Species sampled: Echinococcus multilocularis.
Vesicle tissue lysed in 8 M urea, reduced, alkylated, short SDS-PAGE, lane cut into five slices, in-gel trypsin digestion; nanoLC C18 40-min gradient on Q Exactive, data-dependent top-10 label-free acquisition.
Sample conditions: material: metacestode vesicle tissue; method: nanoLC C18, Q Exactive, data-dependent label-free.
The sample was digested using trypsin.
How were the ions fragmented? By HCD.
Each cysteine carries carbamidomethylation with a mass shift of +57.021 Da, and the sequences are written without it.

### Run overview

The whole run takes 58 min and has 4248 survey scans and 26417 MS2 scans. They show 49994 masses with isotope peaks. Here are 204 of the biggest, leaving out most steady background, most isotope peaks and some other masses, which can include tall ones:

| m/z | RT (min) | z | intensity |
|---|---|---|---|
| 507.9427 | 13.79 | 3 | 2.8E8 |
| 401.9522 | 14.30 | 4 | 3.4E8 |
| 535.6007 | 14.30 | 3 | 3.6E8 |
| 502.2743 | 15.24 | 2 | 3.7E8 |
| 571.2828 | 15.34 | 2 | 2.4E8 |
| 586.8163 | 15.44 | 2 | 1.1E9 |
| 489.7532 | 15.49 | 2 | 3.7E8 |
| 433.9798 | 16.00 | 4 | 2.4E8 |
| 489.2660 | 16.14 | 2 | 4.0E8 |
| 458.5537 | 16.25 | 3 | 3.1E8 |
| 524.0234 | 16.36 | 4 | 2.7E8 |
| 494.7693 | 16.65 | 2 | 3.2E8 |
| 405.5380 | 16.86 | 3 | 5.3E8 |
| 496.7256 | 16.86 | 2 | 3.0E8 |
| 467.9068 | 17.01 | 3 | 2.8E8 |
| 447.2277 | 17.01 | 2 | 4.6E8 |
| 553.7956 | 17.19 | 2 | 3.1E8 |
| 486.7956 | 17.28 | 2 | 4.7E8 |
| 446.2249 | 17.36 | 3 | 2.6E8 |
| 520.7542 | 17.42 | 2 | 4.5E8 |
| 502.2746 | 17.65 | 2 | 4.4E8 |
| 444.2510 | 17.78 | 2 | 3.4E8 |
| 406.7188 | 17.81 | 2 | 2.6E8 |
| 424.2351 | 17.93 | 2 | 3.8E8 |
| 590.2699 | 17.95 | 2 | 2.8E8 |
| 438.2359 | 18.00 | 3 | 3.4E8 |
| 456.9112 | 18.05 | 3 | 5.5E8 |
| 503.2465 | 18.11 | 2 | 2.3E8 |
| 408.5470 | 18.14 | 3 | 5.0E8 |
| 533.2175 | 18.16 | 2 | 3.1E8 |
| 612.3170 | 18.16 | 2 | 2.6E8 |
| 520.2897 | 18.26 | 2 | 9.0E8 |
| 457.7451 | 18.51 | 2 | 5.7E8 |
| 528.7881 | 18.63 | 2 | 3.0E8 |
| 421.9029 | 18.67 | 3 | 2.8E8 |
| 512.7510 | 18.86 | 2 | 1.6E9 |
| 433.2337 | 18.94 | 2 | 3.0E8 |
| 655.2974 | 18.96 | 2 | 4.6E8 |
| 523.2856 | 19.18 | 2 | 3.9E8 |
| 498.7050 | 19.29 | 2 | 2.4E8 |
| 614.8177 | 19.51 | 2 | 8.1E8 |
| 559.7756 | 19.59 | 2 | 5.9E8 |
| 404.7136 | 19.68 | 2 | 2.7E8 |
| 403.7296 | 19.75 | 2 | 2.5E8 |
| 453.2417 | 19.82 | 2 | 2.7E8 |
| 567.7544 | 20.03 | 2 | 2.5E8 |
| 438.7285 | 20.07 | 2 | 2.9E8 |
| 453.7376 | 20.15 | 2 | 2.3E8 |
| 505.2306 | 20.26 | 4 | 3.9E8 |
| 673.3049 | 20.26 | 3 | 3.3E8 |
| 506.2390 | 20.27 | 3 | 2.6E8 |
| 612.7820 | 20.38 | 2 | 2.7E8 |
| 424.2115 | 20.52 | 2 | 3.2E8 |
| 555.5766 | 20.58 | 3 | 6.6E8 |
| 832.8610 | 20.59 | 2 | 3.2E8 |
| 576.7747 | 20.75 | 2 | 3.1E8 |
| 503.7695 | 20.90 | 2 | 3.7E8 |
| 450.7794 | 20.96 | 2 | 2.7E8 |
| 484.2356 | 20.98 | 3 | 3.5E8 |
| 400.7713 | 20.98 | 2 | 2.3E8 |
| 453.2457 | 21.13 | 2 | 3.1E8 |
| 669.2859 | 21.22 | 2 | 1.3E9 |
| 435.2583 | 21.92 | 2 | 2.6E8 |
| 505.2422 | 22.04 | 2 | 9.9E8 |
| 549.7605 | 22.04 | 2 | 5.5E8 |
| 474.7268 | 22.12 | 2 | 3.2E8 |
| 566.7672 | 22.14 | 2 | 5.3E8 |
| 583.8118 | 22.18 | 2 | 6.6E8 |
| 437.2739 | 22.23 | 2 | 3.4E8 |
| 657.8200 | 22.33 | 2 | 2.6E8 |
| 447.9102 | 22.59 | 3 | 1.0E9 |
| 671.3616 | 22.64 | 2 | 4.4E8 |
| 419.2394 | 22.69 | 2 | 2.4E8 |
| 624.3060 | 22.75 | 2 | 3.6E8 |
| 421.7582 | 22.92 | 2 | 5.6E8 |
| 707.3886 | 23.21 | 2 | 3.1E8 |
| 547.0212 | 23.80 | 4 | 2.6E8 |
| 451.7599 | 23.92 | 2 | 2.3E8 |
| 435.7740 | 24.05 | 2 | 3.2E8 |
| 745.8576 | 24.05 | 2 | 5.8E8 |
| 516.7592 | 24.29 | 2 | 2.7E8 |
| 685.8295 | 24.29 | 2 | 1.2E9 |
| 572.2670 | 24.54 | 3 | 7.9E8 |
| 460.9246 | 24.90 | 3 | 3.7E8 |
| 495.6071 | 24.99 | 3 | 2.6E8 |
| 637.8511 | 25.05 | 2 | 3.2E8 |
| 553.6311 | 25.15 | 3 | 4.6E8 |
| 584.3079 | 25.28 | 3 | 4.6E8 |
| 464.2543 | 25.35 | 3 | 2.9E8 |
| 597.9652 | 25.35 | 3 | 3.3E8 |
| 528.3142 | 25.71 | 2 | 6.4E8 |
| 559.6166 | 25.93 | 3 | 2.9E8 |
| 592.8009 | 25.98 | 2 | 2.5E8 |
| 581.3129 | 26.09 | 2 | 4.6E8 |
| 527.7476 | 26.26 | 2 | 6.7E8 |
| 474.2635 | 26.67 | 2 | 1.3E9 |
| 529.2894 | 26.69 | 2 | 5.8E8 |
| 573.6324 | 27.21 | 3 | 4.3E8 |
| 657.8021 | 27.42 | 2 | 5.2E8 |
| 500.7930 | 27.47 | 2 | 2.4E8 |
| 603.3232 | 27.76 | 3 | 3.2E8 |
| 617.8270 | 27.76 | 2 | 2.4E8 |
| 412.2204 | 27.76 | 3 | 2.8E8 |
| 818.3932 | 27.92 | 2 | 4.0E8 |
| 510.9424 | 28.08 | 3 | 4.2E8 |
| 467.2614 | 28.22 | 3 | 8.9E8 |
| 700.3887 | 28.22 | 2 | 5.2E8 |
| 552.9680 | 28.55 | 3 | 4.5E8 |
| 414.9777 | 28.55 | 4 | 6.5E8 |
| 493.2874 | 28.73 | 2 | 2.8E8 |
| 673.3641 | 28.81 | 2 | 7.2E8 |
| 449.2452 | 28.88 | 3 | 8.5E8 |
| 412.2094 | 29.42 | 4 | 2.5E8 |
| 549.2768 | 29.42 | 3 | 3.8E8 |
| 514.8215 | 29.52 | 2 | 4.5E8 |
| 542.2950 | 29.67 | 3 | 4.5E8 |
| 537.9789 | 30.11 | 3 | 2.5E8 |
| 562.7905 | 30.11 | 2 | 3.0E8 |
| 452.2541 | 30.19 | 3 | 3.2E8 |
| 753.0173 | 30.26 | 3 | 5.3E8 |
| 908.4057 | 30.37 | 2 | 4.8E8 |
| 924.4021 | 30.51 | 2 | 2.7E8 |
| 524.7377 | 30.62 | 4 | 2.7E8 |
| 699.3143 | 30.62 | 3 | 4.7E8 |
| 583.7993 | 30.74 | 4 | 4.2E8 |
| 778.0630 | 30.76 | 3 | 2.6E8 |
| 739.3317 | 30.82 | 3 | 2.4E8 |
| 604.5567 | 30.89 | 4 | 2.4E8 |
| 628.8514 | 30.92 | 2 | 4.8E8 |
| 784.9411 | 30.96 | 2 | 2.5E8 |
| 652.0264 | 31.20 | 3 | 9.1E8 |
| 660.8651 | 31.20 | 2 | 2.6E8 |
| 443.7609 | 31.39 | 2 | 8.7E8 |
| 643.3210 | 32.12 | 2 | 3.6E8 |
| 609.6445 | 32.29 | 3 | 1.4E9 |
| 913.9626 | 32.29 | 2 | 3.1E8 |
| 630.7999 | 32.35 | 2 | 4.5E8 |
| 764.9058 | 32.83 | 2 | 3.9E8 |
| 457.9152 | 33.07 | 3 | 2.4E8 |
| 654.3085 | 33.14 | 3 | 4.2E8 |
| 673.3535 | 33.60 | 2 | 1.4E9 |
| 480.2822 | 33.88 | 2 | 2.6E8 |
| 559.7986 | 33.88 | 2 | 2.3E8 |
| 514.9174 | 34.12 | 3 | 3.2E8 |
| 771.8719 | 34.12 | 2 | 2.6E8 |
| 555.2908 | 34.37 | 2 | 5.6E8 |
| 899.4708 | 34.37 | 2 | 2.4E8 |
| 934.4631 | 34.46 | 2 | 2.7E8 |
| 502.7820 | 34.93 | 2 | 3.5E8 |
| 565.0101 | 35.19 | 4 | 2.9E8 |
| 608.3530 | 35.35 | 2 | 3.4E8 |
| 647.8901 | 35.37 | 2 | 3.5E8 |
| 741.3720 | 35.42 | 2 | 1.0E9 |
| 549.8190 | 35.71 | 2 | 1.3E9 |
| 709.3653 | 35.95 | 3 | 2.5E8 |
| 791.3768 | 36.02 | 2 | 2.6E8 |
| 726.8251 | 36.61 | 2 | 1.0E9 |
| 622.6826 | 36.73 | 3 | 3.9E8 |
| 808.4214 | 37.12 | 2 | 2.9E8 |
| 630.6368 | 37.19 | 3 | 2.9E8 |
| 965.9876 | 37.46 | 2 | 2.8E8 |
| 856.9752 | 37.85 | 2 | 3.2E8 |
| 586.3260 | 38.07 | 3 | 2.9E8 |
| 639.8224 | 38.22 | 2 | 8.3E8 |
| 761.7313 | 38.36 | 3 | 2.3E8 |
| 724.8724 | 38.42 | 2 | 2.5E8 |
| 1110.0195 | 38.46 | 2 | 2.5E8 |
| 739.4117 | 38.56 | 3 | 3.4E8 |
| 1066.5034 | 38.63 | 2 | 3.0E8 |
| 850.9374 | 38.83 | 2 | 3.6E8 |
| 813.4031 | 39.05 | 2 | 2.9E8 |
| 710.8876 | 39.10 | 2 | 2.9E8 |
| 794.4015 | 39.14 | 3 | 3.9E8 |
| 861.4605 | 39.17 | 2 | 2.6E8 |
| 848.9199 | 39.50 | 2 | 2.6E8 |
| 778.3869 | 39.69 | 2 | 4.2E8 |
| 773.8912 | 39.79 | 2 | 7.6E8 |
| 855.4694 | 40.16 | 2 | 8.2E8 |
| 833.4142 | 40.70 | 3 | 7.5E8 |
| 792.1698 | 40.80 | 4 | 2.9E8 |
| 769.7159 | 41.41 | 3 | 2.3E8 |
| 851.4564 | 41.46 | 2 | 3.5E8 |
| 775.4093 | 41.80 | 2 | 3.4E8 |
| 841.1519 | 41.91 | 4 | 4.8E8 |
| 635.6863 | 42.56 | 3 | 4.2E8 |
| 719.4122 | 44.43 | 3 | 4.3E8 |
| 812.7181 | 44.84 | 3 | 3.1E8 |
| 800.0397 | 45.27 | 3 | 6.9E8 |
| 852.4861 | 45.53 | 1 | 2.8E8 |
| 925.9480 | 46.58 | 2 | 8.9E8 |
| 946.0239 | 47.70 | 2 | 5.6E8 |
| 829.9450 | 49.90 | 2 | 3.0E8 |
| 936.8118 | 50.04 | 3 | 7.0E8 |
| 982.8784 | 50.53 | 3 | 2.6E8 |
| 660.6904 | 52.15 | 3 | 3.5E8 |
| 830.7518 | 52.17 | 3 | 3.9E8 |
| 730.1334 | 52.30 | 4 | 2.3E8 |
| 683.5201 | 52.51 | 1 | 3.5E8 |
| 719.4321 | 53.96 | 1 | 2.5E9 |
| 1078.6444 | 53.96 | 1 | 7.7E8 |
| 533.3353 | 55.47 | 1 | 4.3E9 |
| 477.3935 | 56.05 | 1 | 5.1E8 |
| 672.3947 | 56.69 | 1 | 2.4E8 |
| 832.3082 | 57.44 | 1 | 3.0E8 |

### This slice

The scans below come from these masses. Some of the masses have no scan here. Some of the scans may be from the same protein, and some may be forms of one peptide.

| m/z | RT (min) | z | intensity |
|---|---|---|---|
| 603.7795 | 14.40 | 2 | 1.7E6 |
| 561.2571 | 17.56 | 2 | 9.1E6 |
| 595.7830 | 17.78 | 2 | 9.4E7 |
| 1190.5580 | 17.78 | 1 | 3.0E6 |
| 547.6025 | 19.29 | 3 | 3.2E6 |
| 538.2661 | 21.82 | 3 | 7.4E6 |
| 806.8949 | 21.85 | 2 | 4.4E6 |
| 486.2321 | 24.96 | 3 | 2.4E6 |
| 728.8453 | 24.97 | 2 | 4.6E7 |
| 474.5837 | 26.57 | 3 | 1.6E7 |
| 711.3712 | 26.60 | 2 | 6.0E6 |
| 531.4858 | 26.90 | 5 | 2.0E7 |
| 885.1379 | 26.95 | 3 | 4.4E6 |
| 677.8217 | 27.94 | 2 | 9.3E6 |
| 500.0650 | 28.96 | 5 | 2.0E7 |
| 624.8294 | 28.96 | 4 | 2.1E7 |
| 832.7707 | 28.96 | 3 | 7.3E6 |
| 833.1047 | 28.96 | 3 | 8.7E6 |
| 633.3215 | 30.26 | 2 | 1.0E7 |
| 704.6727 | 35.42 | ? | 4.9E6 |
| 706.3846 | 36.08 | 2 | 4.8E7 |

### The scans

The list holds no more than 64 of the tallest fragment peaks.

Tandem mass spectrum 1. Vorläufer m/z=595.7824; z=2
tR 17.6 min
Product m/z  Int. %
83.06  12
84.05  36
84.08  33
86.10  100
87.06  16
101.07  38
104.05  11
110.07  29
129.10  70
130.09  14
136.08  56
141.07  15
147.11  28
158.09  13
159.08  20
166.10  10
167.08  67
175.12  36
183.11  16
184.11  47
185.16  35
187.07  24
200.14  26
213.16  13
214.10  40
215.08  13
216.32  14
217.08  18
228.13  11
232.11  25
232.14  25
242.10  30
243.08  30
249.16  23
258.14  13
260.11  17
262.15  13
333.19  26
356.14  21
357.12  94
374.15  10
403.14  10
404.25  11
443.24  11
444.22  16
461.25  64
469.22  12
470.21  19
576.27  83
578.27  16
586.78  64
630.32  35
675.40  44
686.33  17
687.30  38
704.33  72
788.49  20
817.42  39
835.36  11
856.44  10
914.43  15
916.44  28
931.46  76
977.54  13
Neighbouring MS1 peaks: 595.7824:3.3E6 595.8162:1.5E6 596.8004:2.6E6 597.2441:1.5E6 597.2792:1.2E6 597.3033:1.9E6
Matched peaks: 84.05 immonium Q-NH3; 86.10 immonium L/I; 87.06 immonium N; 101.07 a1; 104.05 immonium M; 141.07 int(TG-H2O); 158.09 y1-NH3; 159.08 int(TG); 175.12 y1; 200.14 int(NL-CO); 228.13 int(NL); 232.11 a2; 232.14 y2; 242.10 b2-H2O; 243.08 b2-NH3; 260.11 b2; 333.19 y3; 356.14 b3-H2O; 357.12 b3-NH3; 374.15 b3; 443.24 y4-H2O; 444.22 y4-NH3; 461.25 y4; 469.22 b4-H2O; 470.21 b4-NH3; 576.27 y5; 586.78 parent-H2O(2+); 687.30 y6-NH3; 704.33 y6; 817.42 y7; 914.43 y8-NH3; 931.46 y8
Proposed peptides: {"QMNLQDQTGR": 0.99}

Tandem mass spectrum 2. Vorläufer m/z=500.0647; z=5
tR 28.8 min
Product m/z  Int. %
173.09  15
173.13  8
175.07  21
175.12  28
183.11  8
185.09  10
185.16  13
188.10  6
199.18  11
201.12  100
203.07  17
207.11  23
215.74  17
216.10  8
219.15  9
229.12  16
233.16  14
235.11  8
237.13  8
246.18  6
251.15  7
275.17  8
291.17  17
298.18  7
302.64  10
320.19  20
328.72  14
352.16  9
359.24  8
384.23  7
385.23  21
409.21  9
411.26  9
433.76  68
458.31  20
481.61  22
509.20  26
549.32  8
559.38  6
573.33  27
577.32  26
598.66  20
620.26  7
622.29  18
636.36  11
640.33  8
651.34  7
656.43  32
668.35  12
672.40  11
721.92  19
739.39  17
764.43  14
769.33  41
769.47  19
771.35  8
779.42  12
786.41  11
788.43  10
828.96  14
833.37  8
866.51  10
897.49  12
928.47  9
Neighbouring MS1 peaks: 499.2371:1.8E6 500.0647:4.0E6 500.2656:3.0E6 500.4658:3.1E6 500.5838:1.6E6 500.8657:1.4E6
Matched peaks: 175.07 a2; 175.12 y1; 203.07 b2; 352.16 int(HVD); 359.24 y3; 385.23 y7(2+); 409.21 int(PPVD); 433.76 y8(2+); 458.31 y4; 481.61 y13(3+); 573.33 y5; 598.66 y16(3+); 636.36 y17(3+); 672.40 y6; 721.92 y13(2+); 779.42 y14(2+); 828.96 y15(2+); 866.51 y8; 897.49 y16(2+)
Proposed peptides: {"SDNTTAIHVDVRPSHPPVDVAIR": 0.99}

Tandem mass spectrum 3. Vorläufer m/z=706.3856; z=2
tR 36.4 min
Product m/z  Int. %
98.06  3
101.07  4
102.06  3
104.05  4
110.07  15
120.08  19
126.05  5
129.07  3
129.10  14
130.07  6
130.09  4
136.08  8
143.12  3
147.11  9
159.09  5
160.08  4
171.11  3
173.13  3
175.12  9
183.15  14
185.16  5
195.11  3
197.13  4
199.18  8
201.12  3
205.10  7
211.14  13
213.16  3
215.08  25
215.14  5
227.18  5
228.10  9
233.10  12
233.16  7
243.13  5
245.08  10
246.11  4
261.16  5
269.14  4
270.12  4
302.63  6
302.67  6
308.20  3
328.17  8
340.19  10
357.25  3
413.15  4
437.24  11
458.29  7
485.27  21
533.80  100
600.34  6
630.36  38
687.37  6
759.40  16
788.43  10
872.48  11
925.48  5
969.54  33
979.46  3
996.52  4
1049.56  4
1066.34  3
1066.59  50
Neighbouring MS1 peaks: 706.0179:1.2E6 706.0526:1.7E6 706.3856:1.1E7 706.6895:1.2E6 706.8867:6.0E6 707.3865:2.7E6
Matched peaks: 102.06 immonium E; 104.05 immonium M; 143.12 int(LG-CO); 171.11 int(LG); 173.13 int(SL-CO); 175.12 y1; 183.15 int(IP-CO); 195.11 int(PP); 197.13 int(TI-H2O); 201.12 int(SL); 205.10 a2; 211.14 int(IP); 215.08 b2-H2O; 215.14 int(TI); 233.10 b2; 243.13 int(LE); 308.20 int(IPP); 328.17 b3-H2O; 340.19 int(PLE); 437.24 int(PPLE); 485.27 y9(2+); 533.80 y10(2+); 630.36 y6; 759.40 y7; 872.48 y8; 969.54 y9; 1049.56 y10-NH3; 1066.59 y10
Proposed peptides: {"MTIPPLEPTSLGR": 0.99}

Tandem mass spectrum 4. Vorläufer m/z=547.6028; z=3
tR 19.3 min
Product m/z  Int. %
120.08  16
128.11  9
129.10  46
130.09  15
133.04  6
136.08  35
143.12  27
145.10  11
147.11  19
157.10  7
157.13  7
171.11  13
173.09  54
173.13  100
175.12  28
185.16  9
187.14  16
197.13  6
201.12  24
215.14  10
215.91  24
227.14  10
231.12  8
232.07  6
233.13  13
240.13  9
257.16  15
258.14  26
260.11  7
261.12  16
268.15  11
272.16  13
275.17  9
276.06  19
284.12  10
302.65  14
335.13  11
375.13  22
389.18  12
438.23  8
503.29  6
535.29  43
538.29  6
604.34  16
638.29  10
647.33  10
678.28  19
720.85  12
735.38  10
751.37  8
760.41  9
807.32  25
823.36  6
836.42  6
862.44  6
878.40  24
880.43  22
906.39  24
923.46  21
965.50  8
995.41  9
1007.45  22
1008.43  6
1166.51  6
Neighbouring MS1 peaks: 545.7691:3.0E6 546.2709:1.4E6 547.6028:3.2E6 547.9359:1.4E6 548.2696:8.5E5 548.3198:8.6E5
Matched peaks: 129.10 y1-H2O; 130.09 y1-NH3; 136.08 immonium Y; 147.11 y1; 173.13 a2; 201.12 b2; 257.16 y2-H2O; 258.14 y2-NH3; 268.15 y4(2+); 275.17 y2; 389.18 int(PYQ); 438.23 y3; 535.29 y4; 720.85 y11(2+); 878.40 b7; 1007.45 b8
Proposed peptides: {"TVYRNEDEVPYQK": 0.99}

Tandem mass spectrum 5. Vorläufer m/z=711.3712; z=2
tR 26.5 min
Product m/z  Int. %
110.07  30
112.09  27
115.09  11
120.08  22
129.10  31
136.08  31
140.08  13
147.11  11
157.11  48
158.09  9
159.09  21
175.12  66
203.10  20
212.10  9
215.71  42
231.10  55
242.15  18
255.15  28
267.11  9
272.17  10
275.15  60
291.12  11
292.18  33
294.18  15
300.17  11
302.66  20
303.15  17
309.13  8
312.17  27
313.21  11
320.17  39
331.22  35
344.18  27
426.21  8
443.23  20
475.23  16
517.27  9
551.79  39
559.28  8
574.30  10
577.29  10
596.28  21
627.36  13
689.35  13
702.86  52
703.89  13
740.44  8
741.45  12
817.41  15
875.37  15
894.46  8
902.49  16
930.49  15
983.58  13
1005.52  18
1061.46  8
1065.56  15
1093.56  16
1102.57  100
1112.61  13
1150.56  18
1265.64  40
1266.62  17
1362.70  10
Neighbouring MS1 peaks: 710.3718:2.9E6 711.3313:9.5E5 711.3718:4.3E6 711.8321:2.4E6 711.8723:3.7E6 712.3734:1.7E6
Matched peaks: 112.09 immonium R-NH3; 136.08 immonium Y; 157.11 y1-H2O; 158.09 y1-NH3; 175.12 y1; 255.15 y2-NH3; 272.17 y2; 292.18 a2; 303.15 b2-NH3; 312.17 y3-NH3; 320.17 b2; 475.23 y4-NH3; 551.79 y10(2+); 689.35 y6-NH3; 702.86 parent-NH3(2+); 817.41 b7; 930.49 b8; 1005.52 y9; 1065.56 a9; 1093.56 b9; 1102.57 y10; 1150.56 b10; 1265.64 y11
Proposed peptides: {"RYPPMATIYGPR": 0.99}

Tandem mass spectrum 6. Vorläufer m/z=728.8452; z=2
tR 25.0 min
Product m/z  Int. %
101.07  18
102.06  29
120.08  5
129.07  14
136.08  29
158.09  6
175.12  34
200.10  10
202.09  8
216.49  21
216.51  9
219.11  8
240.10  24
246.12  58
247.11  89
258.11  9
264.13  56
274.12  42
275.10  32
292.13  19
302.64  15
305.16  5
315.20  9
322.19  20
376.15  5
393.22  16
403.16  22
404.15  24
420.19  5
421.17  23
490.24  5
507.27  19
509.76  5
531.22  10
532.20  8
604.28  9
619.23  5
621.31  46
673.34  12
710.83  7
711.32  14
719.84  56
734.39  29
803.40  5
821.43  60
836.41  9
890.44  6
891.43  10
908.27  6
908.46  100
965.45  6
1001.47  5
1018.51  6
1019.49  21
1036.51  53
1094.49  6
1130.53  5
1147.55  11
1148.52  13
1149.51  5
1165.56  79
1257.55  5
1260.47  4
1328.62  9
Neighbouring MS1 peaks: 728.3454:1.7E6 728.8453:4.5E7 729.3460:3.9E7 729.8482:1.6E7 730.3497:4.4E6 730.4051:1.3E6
Matched peaks: 101.07 a1; 102.06 immonium E; 120.08 immonium F; 136.08 immonium Y; 158.09 y1-NH3; 175.12 y1; 219.11 int(AF); 240.10 int(EQ-H2O); 258.11 int(EQ); 264.13 a2; 274.12 b2-H2O; 275.10 b2-NH3; 292.13 b2; 305.16 y2-NH3; 322.19 y2; 393.22 y3; 403.16 b3-H2O; 404.15 b3-NH3; 421.17 b3; 490.24 y4-NH3; 507.27 y4; 509.76 y9-H2O(2+); 531.22 b4-H2O; 532.20 b4-NH3; 604.28 y5-NH3; 619.23 b5-NH3; 621.31 y5; 719.84 parent-H2O(2+); 734.39 y6; 821.43 y7; 890.44 y8-H2O; 891.43 y8-NH3; 908.46 y8; 1018.51 y9-H2O; 1019.49 y9-NH3; 1036.51 y9; 1147.55 y10-H2O; 1148.52 y10-NH3; 1165.56 y10; 1328.62 y11
Proposed peptides: {"QYEQSSLNNAFR": 0.99}

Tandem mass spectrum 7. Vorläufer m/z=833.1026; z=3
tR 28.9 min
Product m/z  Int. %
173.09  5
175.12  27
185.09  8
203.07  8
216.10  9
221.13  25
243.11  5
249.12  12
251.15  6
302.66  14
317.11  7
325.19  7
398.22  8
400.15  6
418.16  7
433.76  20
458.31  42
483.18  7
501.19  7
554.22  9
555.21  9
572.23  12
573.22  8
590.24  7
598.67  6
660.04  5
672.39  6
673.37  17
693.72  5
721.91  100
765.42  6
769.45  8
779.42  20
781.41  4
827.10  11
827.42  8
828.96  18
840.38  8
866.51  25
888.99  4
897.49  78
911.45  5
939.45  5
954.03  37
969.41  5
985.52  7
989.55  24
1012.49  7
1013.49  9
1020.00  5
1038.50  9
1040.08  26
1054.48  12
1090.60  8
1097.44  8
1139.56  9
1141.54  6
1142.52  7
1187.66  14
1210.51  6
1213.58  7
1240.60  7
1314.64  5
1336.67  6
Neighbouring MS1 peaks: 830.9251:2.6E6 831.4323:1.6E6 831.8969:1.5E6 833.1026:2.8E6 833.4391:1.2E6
Matched peaks: 173.09 int(TA); 175.12 y1; 185.09 int(PS); 203.07 b2; 216.10 int(NT); 251.15 int(IH); 317.11 b3; 400.15 b4-H2O; 418.16 b4; 433.76 y8(2+); 458.31 y4; 501.19 b5-H2O; 572.23 b6-H2O; 590.24 b6; 721.91 y13(2+); 765.42 y21(3+); 769.45 y7; 779.42 y14(2+); 827.10 parent-NH3(3+); 828.96 y15(2+); 840.38 b8; 866.51 y8; 897.49 y16(2+); 939.45 b9; 954.03 y17(2+); 989.55 y18(2+); 1020.00 b19(2+); 1040.08 y19(2+); 1054.48 b10; 1090.60 y10; 1187.66 y11
Proposed peptides: {"SDNTTAIHVDVRPSHPPVDVAIR at M+1": 0.99}

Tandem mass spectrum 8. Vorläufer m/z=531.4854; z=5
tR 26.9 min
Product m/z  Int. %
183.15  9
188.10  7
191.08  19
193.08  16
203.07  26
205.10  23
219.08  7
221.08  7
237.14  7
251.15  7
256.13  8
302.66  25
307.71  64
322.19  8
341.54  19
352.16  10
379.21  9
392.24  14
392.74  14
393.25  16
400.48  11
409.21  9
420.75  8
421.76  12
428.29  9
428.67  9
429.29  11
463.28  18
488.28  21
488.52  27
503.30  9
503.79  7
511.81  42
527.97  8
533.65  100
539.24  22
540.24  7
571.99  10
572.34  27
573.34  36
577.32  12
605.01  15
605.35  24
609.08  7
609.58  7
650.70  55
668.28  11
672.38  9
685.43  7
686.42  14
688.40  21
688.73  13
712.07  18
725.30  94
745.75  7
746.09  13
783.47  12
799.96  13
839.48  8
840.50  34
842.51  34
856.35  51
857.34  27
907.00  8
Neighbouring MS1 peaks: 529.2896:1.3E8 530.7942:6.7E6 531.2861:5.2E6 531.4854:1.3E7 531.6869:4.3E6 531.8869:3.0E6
Matched peaks: 203.07 b2; 307.71 y5(2+); 322.19 int(AIH); 341.54 y9(3+); 352.16 int(HVD); 409.21 int(PPVD); 463.28 y8(2+); 503.30 y9-NH3(2+); 511.81 y9(2+); 533.65 y14(3+); 571.99 y15(3+); 605.01 y16(3+); 605.35 y16(3+) iso1; 650.70 y17(3+); 672.38 y12(2+); 688.40 y18(3+); 712.07 y19(3+); 745.75 y20(3+); 746.09 y20(3+) iso1; 799.96 y14(2+); 907.00 y16(2+)
Proposed peptides: {"SDNTTAIHVDVRPSHPPVDVAIRR at M+1": 0.98}

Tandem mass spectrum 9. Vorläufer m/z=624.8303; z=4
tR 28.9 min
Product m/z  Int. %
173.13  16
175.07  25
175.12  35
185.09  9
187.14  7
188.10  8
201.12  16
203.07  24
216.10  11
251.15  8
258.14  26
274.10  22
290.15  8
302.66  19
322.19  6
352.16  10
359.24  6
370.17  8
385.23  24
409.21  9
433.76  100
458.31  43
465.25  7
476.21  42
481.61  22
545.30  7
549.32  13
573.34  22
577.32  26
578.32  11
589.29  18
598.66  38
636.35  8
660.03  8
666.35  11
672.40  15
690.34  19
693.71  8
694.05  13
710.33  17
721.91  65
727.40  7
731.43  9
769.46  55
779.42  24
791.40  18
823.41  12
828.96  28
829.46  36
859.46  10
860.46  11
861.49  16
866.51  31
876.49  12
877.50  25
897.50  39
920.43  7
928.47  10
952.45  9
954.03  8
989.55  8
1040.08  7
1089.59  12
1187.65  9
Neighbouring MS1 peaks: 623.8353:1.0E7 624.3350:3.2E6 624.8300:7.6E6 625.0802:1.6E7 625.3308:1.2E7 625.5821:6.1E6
The same neutral mass as scan 2, at another charge and at about the same time. The peaks in common include scan 2's y8(2+), y13(2+), y13(3+), y14(2+), y15(2+), y16(2+), y16(3+) and y17(3+).
Matched peaks: 175.07 a2; 175.12 y1; 185.09 int(PS); 188.10 int(NT-CO); 203.07 b2; 216.10 int(NT); 251.15 int(IH); 322.19 int(AIH); 352.16 int(HVD); 359.24 y3; 385.23 y7(2+); 409.21 int(PPVD); 433.76 y8(2+); 458.31 y4; 465.25 int(IHVD); 481.61 y13(3+); 573.34 y5; 598.66 y16(3+); 636.35 y17(3+); 660.03 y18(3+); 672.40 y6; 693.71 y19(3+); 694.05 y19(3+) iso1; 721.91 y13(2+); 727.40 y20(3+); 769.46 y7; 779.42 y14(2+); 828.96 y15(2+); 829.46 y15(2+) iso1; 866.51 y8; 897.50 y16(2+); 954.03 y17(2+); 989.55 y18(2+); 1040.08 y19(2+); 1187.65 y11
Proposed peptides: {"SDNTTAIHVDVRPSHPPVDVAIR": 0.99}

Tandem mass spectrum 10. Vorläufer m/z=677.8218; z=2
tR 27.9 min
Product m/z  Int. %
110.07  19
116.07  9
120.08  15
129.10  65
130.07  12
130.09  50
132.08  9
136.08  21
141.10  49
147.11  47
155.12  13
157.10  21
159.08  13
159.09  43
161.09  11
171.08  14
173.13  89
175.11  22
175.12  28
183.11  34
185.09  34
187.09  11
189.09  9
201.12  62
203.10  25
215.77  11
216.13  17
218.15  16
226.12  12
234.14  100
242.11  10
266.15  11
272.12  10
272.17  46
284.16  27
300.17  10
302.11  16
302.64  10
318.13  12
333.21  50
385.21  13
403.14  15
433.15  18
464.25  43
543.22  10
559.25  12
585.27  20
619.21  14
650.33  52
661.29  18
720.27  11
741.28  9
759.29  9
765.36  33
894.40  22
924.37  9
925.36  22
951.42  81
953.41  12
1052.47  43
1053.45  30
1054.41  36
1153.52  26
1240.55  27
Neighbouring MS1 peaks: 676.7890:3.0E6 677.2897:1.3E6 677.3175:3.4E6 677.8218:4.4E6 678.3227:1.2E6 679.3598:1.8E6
Matched peaks: 129.10 y1-H2O; 130.09 y1-NH3; 147.11 y1; 159.08 int(TG); 159.09 immonium W; 161.09 int(ST-CO); 171.08 int(ST-H2O); 173.13 a2; 175.11 int(TT-CO); 183.11 b2-H2O; 185.09 int(TT-H2O); 189.09 int(ST); 201.12 b2; 203.10 int(TT); 216.13 y2-H2O; 234.14 y2; 284.16 b3-H2O; 302.11 int(DW); 318.13 int(WM); 333.21 y3; 385.21 b4-H2O; 403.14 int(TGED); 433.15 int(DWM); 464.25 y4; 650.33 y5; 765.36 y6; 894.40 y7; 951.42 y8; 1052.47 y9; 1153.52 y10; 1240.55 y11
Proposed peptides: {"ISTTGEDWMVSK at M+1": 0.99}

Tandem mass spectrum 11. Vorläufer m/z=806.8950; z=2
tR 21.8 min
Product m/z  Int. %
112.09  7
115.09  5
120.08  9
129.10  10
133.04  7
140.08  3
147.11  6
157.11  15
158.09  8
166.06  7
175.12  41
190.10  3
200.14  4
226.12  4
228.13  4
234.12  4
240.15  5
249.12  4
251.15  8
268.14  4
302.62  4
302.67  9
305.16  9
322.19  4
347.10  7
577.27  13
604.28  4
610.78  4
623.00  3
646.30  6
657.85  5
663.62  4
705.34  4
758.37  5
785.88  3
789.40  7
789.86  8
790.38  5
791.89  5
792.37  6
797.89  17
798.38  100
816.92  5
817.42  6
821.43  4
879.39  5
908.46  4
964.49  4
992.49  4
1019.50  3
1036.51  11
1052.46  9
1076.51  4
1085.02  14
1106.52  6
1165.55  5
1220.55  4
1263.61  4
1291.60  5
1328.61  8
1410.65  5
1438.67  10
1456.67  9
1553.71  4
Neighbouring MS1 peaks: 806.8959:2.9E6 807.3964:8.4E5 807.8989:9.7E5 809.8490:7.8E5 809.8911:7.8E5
Relative to scan 6, this peptide measures about 156.10 Da heavier. The peaks in common include that scan's y1, y2, y7, y8, y9, y10 and y11. Shifted by that mass: scan 6's b3 to 577.27 (b4 here).
Matched peaks: 112.09 immonium R-NH3; 120.08 immonium F; 157.11 y1-H2O; 158.09 y1-NH3; 175.12 y1; 200.14 int(LN-CO); 228.13 int(LN); 268.14 b2-NH3; 305.16 y2-NH3; 322.19 y2; 577.27 b4; 604.28 y5-NH3; 610.78 b10(2+); 646.30 b11(2+); 705.34 b5; 792.37 b6; 797.89 parent-H2O(2+); 798.38 parent-NH3(2+); 821.43 y7; 879.39 b7; 908.46 y8; 964.49 a8; 992.49 b8; 1019.50 y9-NH3; 1036.51 y9; 1106.52 b9; 1165.55 y10; 1220.55 b10; 1291.60 b11; 1328.61 y11; 1438.67 b12; 1456.67 y12
Proposed peptides: {"RQYEQSSLNNAFR": 0.99}

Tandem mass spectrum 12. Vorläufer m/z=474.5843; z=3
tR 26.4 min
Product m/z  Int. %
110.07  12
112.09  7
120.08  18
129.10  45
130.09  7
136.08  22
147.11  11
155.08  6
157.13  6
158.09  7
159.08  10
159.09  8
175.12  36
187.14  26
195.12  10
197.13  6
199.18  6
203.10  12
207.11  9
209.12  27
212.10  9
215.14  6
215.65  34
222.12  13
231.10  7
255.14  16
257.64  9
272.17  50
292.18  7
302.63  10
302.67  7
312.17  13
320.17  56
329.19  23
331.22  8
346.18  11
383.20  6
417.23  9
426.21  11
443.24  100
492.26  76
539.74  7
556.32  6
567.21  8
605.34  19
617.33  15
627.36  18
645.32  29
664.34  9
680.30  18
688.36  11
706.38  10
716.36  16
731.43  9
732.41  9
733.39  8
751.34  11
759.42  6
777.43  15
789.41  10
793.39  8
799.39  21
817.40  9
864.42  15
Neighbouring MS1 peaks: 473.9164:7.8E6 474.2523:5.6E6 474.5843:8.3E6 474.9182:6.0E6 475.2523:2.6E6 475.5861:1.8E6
The same neutral mass as scan 5, in a different charge state and at about the same time. The peaks in common include scan 5's b2, b7, y1 and y2.
Matched peaks: 112.09 immonium R-NH3; 136.08 immonium Y; 155.08 int(GP); 158.09 y1-NH3; 175.12 y1; 187.14 int(TI-CO); 197.13 int(TI-H2O); 209.12 b3(2+); 215.14 int(TI); 255.14 y2-NH3; 257.64 b4(2+); 272.17 y2; 292.18 a2; 312.17 y3-NH3; 320.17 b2; 329.19 y3; 417.23 b3; 492.26 y4; 605.34 y5; 645.32 b5; 688.36 a6; 706.38 y6; 716.36 b6; 759.42 y7-H2O; 777.43 y7; 789.41 a7; 799.39 b7-H2O; 817.40 b7
Proposed peptides: {"RYPPMATIYGPR": 0.99}
Likely co-fragmented peptide: GNHEELLAIPNGR, charge 3, m/z 473.92; its peaks: 346.18 y3; 443.24 y4; 556.32 y5; 567.21 b5; 627.36 y6; 680.30 b6; 793.39 b7; 864.42 b8

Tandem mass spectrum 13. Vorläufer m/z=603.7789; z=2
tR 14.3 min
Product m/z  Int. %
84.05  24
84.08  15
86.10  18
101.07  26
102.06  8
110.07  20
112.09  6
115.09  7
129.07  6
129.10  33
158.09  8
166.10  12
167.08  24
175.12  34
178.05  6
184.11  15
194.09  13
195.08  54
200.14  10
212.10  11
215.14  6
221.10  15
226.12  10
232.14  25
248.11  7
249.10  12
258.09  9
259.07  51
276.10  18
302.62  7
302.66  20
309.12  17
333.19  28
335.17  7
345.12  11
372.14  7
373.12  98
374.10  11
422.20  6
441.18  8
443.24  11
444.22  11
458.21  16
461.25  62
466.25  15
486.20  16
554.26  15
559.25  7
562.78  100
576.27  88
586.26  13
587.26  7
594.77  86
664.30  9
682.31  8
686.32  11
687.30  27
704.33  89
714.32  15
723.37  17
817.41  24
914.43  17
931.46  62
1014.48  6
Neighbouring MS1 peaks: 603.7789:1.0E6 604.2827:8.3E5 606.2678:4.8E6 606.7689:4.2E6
Compared with scan 1, the neutral mass is about 15.99 Da heavier. Shared peaks include scan 1's y1, y2, y3, y4, y5, y6, y7 and y8. Moved by the same mass: scan 1's b2 to 276.10.
Matched peaks: 84.05 immonium Q-NH3; 86.10 immonium L/I; 101.07 a1; 112.09 immonium R-NH3; 158.09 y1-NH3; 175.12 y1; 212.10 b2-CH4SO; 232.14 y2; 258.09 b2-H2O; 259.07 b2-NH3; 276.10 b2; 333.19 y3; 373.12 b3-NH3; 443.24 y4-H2O; 444.22 y4-NH3; 461.25 y4; 486.20 b4-NH3; 559.25 y5-NH3; 576.27 y5; 594.77 parent-H2O(2+); 686.32 y6-H2O; 687.30 y6-NH3; 704.33 y6; 817.41 y7; 914.43 y8-NH3; 931.46 y8
Proposed peptides: {"QM[Oxidation]NLQDQTGR": 0.99}

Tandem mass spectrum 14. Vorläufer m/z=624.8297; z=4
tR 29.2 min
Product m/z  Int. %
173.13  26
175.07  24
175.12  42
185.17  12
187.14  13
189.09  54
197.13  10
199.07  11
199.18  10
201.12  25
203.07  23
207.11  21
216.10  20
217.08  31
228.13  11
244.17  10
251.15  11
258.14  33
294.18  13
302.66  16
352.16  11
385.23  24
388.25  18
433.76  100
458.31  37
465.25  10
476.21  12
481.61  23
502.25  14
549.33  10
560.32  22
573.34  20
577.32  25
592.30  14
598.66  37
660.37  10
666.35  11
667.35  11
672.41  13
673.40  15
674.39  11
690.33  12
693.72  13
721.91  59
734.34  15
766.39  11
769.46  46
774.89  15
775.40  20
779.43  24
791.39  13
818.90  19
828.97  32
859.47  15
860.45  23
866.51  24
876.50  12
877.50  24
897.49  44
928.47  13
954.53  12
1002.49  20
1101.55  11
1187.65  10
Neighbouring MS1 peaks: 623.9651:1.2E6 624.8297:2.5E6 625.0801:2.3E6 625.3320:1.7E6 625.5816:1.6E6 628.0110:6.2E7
Same precursor as scan 9 and at about the same time. The peaks in common include scan 9's y11, y13(2+), y13(3+), y14(2+), y15(2+), y16(2+), y16(3+) and y19(3+).
Matched peaks: 175.07 a2; 175.12 y1; 197.13 int(PV); 203.07 b2; 216.10 int(NT); 251.15 int(IH); 294.18 int(PPV); 352.16 int(HVD); 385.23 y7(2+); 433.76 y8(2+); 458.31 y4; 465.25 int(IHVD); 481.61 y13(3+); 573.34 y5; 598.66 y16(3+); 672.41 y6; 693.72 y19(3+); 721.91 y13(2+); 769.46 y7; 779.43 y14(2+); 828.97 y15(2+); 866.51 y8; 897.49 y16(2+); 1187.65 y11
Proposed peptides: {"SDNTTAIHVDVRPSHPPVDVAIR": 0.99}

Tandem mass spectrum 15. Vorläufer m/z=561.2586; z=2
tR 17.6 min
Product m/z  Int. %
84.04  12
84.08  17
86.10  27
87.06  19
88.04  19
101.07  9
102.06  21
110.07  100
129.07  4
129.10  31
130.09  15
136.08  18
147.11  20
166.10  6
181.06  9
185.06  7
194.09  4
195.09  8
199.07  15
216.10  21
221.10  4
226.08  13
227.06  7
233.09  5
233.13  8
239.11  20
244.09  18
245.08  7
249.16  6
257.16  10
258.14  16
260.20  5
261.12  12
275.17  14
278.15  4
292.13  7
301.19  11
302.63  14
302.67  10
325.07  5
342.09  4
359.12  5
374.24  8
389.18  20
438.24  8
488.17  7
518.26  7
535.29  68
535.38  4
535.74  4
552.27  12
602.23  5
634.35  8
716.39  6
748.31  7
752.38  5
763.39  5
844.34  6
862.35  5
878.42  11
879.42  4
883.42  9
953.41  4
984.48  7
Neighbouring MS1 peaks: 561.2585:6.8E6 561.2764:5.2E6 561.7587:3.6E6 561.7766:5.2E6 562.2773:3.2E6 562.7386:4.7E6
Relative to scan 4, the neutral mass is about 519.28 Da lighter. Recurring here: scan 4's y1, y2, y3 and y4. Shifted by that mass: scan 4's b7 to 359.12 (b3 here), b8 to 488.17 (b4 here).
Matched peaks: 84.04 immonium E-H2O; 84.08 immonium K-NH3; 87.06 a1; 88.04 immonium D; 101.07 immonium Q; 102.06 immonium E; 129.10 y1-H2O; 130.09 y1-NH3; 136.08 immonium Y; 147.11 y1; 216.10 a2; 226.08 b2-H2O; 227.06 b2-NH3; 244.09 b2; 257.16 y2-H2O; 258.14 y2-NH3; 275.17 y2; 342.09 b3-NH3; 359.12 b3; 389.18 int(PYQ); 438.24 y3; 488.17 b4; 518.26 y4-NH3; 535.29 y4; 634.35 y5; 763.39 y6; 878.42 y7
Proposed peptides: {"NEDEVPYQK": 0.99}
Likely co-fragmented peptide: HTMSYQNLK, charge 2, m/z 561.28; its peaks: 239.11 b2; 260.20 y2; 374.24 y3; 748.31 b6; 862.35 b7; 984.48 y8

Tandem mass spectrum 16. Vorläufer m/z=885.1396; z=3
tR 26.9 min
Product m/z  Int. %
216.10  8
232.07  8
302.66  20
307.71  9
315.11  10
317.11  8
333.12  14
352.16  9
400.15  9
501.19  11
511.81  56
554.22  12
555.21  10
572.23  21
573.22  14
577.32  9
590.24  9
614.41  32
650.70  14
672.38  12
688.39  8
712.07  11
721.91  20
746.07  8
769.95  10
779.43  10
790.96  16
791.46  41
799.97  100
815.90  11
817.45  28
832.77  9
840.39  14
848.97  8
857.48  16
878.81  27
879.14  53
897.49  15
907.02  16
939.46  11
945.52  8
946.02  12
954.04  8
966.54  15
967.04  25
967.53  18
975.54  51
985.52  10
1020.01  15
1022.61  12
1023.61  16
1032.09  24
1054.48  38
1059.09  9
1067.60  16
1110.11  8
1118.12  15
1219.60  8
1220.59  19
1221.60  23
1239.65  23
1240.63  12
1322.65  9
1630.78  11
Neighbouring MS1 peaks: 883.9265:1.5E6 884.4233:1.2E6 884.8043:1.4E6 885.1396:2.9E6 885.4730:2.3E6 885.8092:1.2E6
Matched peaks: 216.10 int(NT); 307.71 y5(2+); 317.11 b3; 352.16 int(HVD); 400.15 b4-H2O; 501.19 b5-H2O; 511.81 y9(2+); 572.23 b6-H2O; 573.22 b6-NH3; 590.24 b6; 614.41 y5; 672.38 y12(2+); 779.43 y21(3+); 790.96 y14-H2O(2+); 791.46 y14-NH3(2+); 799.97 y14(2+); 815.90 b15(2+); 817.45 y22(3+); 840.39 b8; 848.97 y15-NH3(2+); 857.48 y15(2+); 878.81 parent-H2O(3+); 879.14 parent-NH3(3+); 907.02 y16(2+); 939.46 b9; 966.54 y17-H2O(2+); 967.04 y17-NH3(2+); 975.54 y17(2+); 1020.01 b19(2+); 1022.61 y9; 1023.61 y9 iso1; 1032.09 y18(2+); 1054.48 b10; 1059.09 y19-NH3(2+); 1067.60 y19(2+); 1118.12 y20(2+); 1239.65 b23(2+); 1630.78 b15
Proposed peptides: {"SDNTTAIHVDVRPSHPPVDVAIRR at M+1": 0.99}

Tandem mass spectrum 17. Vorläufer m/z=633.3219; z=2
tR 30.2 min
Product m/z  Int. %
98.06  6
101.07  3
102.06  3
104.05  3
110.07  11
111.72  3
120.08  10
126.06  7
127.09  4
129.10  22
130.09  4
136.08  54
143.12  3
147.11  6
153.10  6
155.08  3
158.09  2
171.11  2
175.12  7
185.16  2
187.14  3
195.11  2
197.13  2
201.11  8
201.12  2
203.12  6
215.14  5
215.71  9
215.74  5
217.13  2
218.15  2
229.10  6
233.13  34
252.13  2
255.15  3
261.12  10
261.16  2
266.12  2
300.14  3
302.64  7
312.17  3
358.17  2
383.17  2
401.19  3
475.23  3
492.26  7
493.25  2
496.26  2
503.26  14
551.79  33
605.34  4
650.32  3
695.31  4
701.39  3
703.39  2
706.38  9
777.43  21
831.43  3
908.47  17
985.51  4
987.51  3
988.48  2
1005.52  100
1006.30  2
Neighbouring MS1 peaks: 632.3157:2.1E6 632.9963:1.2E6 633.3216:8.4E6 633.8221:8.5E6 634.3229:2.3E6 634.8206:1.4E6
Relative to scan 5, this peptide measures about 156.10 Da lighter. Shared peaks include scan 5's y1, y9 and y10(2+).
Matched peaks: 104.05 immonium M; 127.09 int(GP-CO); 136.08 immonium Y; 155.08 int(GP); 158.09 y1-NH3; 175.12 y1; 187.14 int(TI-CO); 195.11 int(PP); 197.13 int(TI-H2O); 201.11 int(PM-CO); 215.14 int(TI); 229.10 int(PM); 233.13 a2; 255.15 y2-NH3; 261.12 b2; 300.14 int(PMA); 312.17 y3-NH3; 358.17 b3; 401.19 int(PMAT); 475.23 y4-NH3; 492.26 y4; 503.26 y9(2+); 551.79 y10(2+); 605.34 y5; 706.38 y6; 777.43 y7; 908.47 y8; 987.51 y9-H2O; 1005.52 y9
Proposed peptides: {"YPPMATIYGPR": 0.99}

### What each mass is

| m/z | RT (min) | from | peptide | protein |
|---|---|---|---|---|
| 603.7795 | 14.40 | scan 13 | QM[Oxidation]NLQDQTGR | Dynein light chain type 1 2 (A0A068YI72) |
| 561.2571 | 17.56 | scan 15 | NEDEVPYQK | Dynein light chain type 1 2 (A0A068YI72) |
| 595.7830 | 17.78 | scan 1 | QMNLQDQTGR | Dynein light chain type 1 2 (A0A068YI72) |
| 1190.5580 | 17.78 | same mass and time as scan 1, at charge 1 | QMNLQDQTGR | Dynein light chain type 1 2 (A0A068YI72) |
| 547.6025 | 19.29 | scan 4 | TVYRNEDEVPYQK | Dynein light chain type 1 2 (A0A068YI72) |
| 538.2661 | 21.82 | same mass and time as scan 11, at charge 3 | RQYEQSSLNNAFR | Dynein light chain type 1 2 (A0A068YI72) |
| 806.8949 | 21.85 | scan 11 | RQYEQSSLNNAFR | Dynein light chain type 1 2 (A0A068YI72) |
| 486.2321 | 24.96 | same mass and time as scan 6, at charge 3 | QYEQSSLNNAFR | Dynein light chain type 1 2 (A0A068YI72) |
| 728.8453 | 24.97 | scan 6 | QYEQSSLNNAFR | Dynein light chain type 1 2 (A0A068YI72) |
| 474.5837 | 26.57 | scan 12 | RYPPMATIYGPR | Dynein light chain type 1 2 (A0A068YI72) |
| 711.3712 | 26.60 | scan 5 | RYPPMATIYGPR | Dynein light chain type 1 2 (A0A068YI72) |
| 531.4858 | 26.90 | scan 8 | SDNTTAIHVDVRPSHPPVDVAIRR at M+1 | Dynein light chain type 1 2 (A0A068YI72) |
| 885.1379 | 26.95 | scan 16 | SDNTTAIHVDVRPSHPPVDVAIRR at M+1 | Dynein light chain type 1 2 (A0A068YI72) |
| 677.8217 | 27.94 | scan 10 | ISTTGEDWMVSK at M+1 | Dynein light chain type 1 2 (A0A068YI72) |
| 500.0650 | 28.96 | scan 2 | SDNTTAIHVDVRPSHPPVDVAIR | Dynein light chain type 1 2 (A0A068YI72) |
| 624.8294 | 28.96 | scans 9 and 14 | SDNTTAIHVDVRPSHPPVDVAIR | Dynein light chain type 1 2 (A0A068YI72) |
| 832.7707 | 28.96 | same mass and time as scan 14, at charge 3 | SDNTTAIHVDVRPSHPPVDVAIR | Dynein light chain type 1 2 (A0A068YI72) |
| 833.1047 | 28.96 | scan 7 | SDNTTAIHVDVRPSHPPVDVAIR at M+1 | Dynein light chain type 1 2 (A0A068YI72) |
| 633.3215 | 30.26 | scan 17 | YPPMATIYGPR | Dynein light chain type 1 2 (A0A068YI72) |
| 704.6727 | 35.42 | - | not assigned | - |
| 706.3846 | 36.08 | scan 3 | MTIPPLEPTSLGR | Dynein light chain type 1 2 (A0A068YI72) |

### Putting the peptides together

- Scans 1, 2, 3, 4, 5, 6, 7, 8, 9, 10, 11, 12, 13, 14, 15, 16 and 17: 11 peptides of Dynein light chain type 1 2 (EmuJ_000967000, A0A068YI72). These scans cover residues 62-110, 152-164, 187-209 and 313-324 of its 613 residues.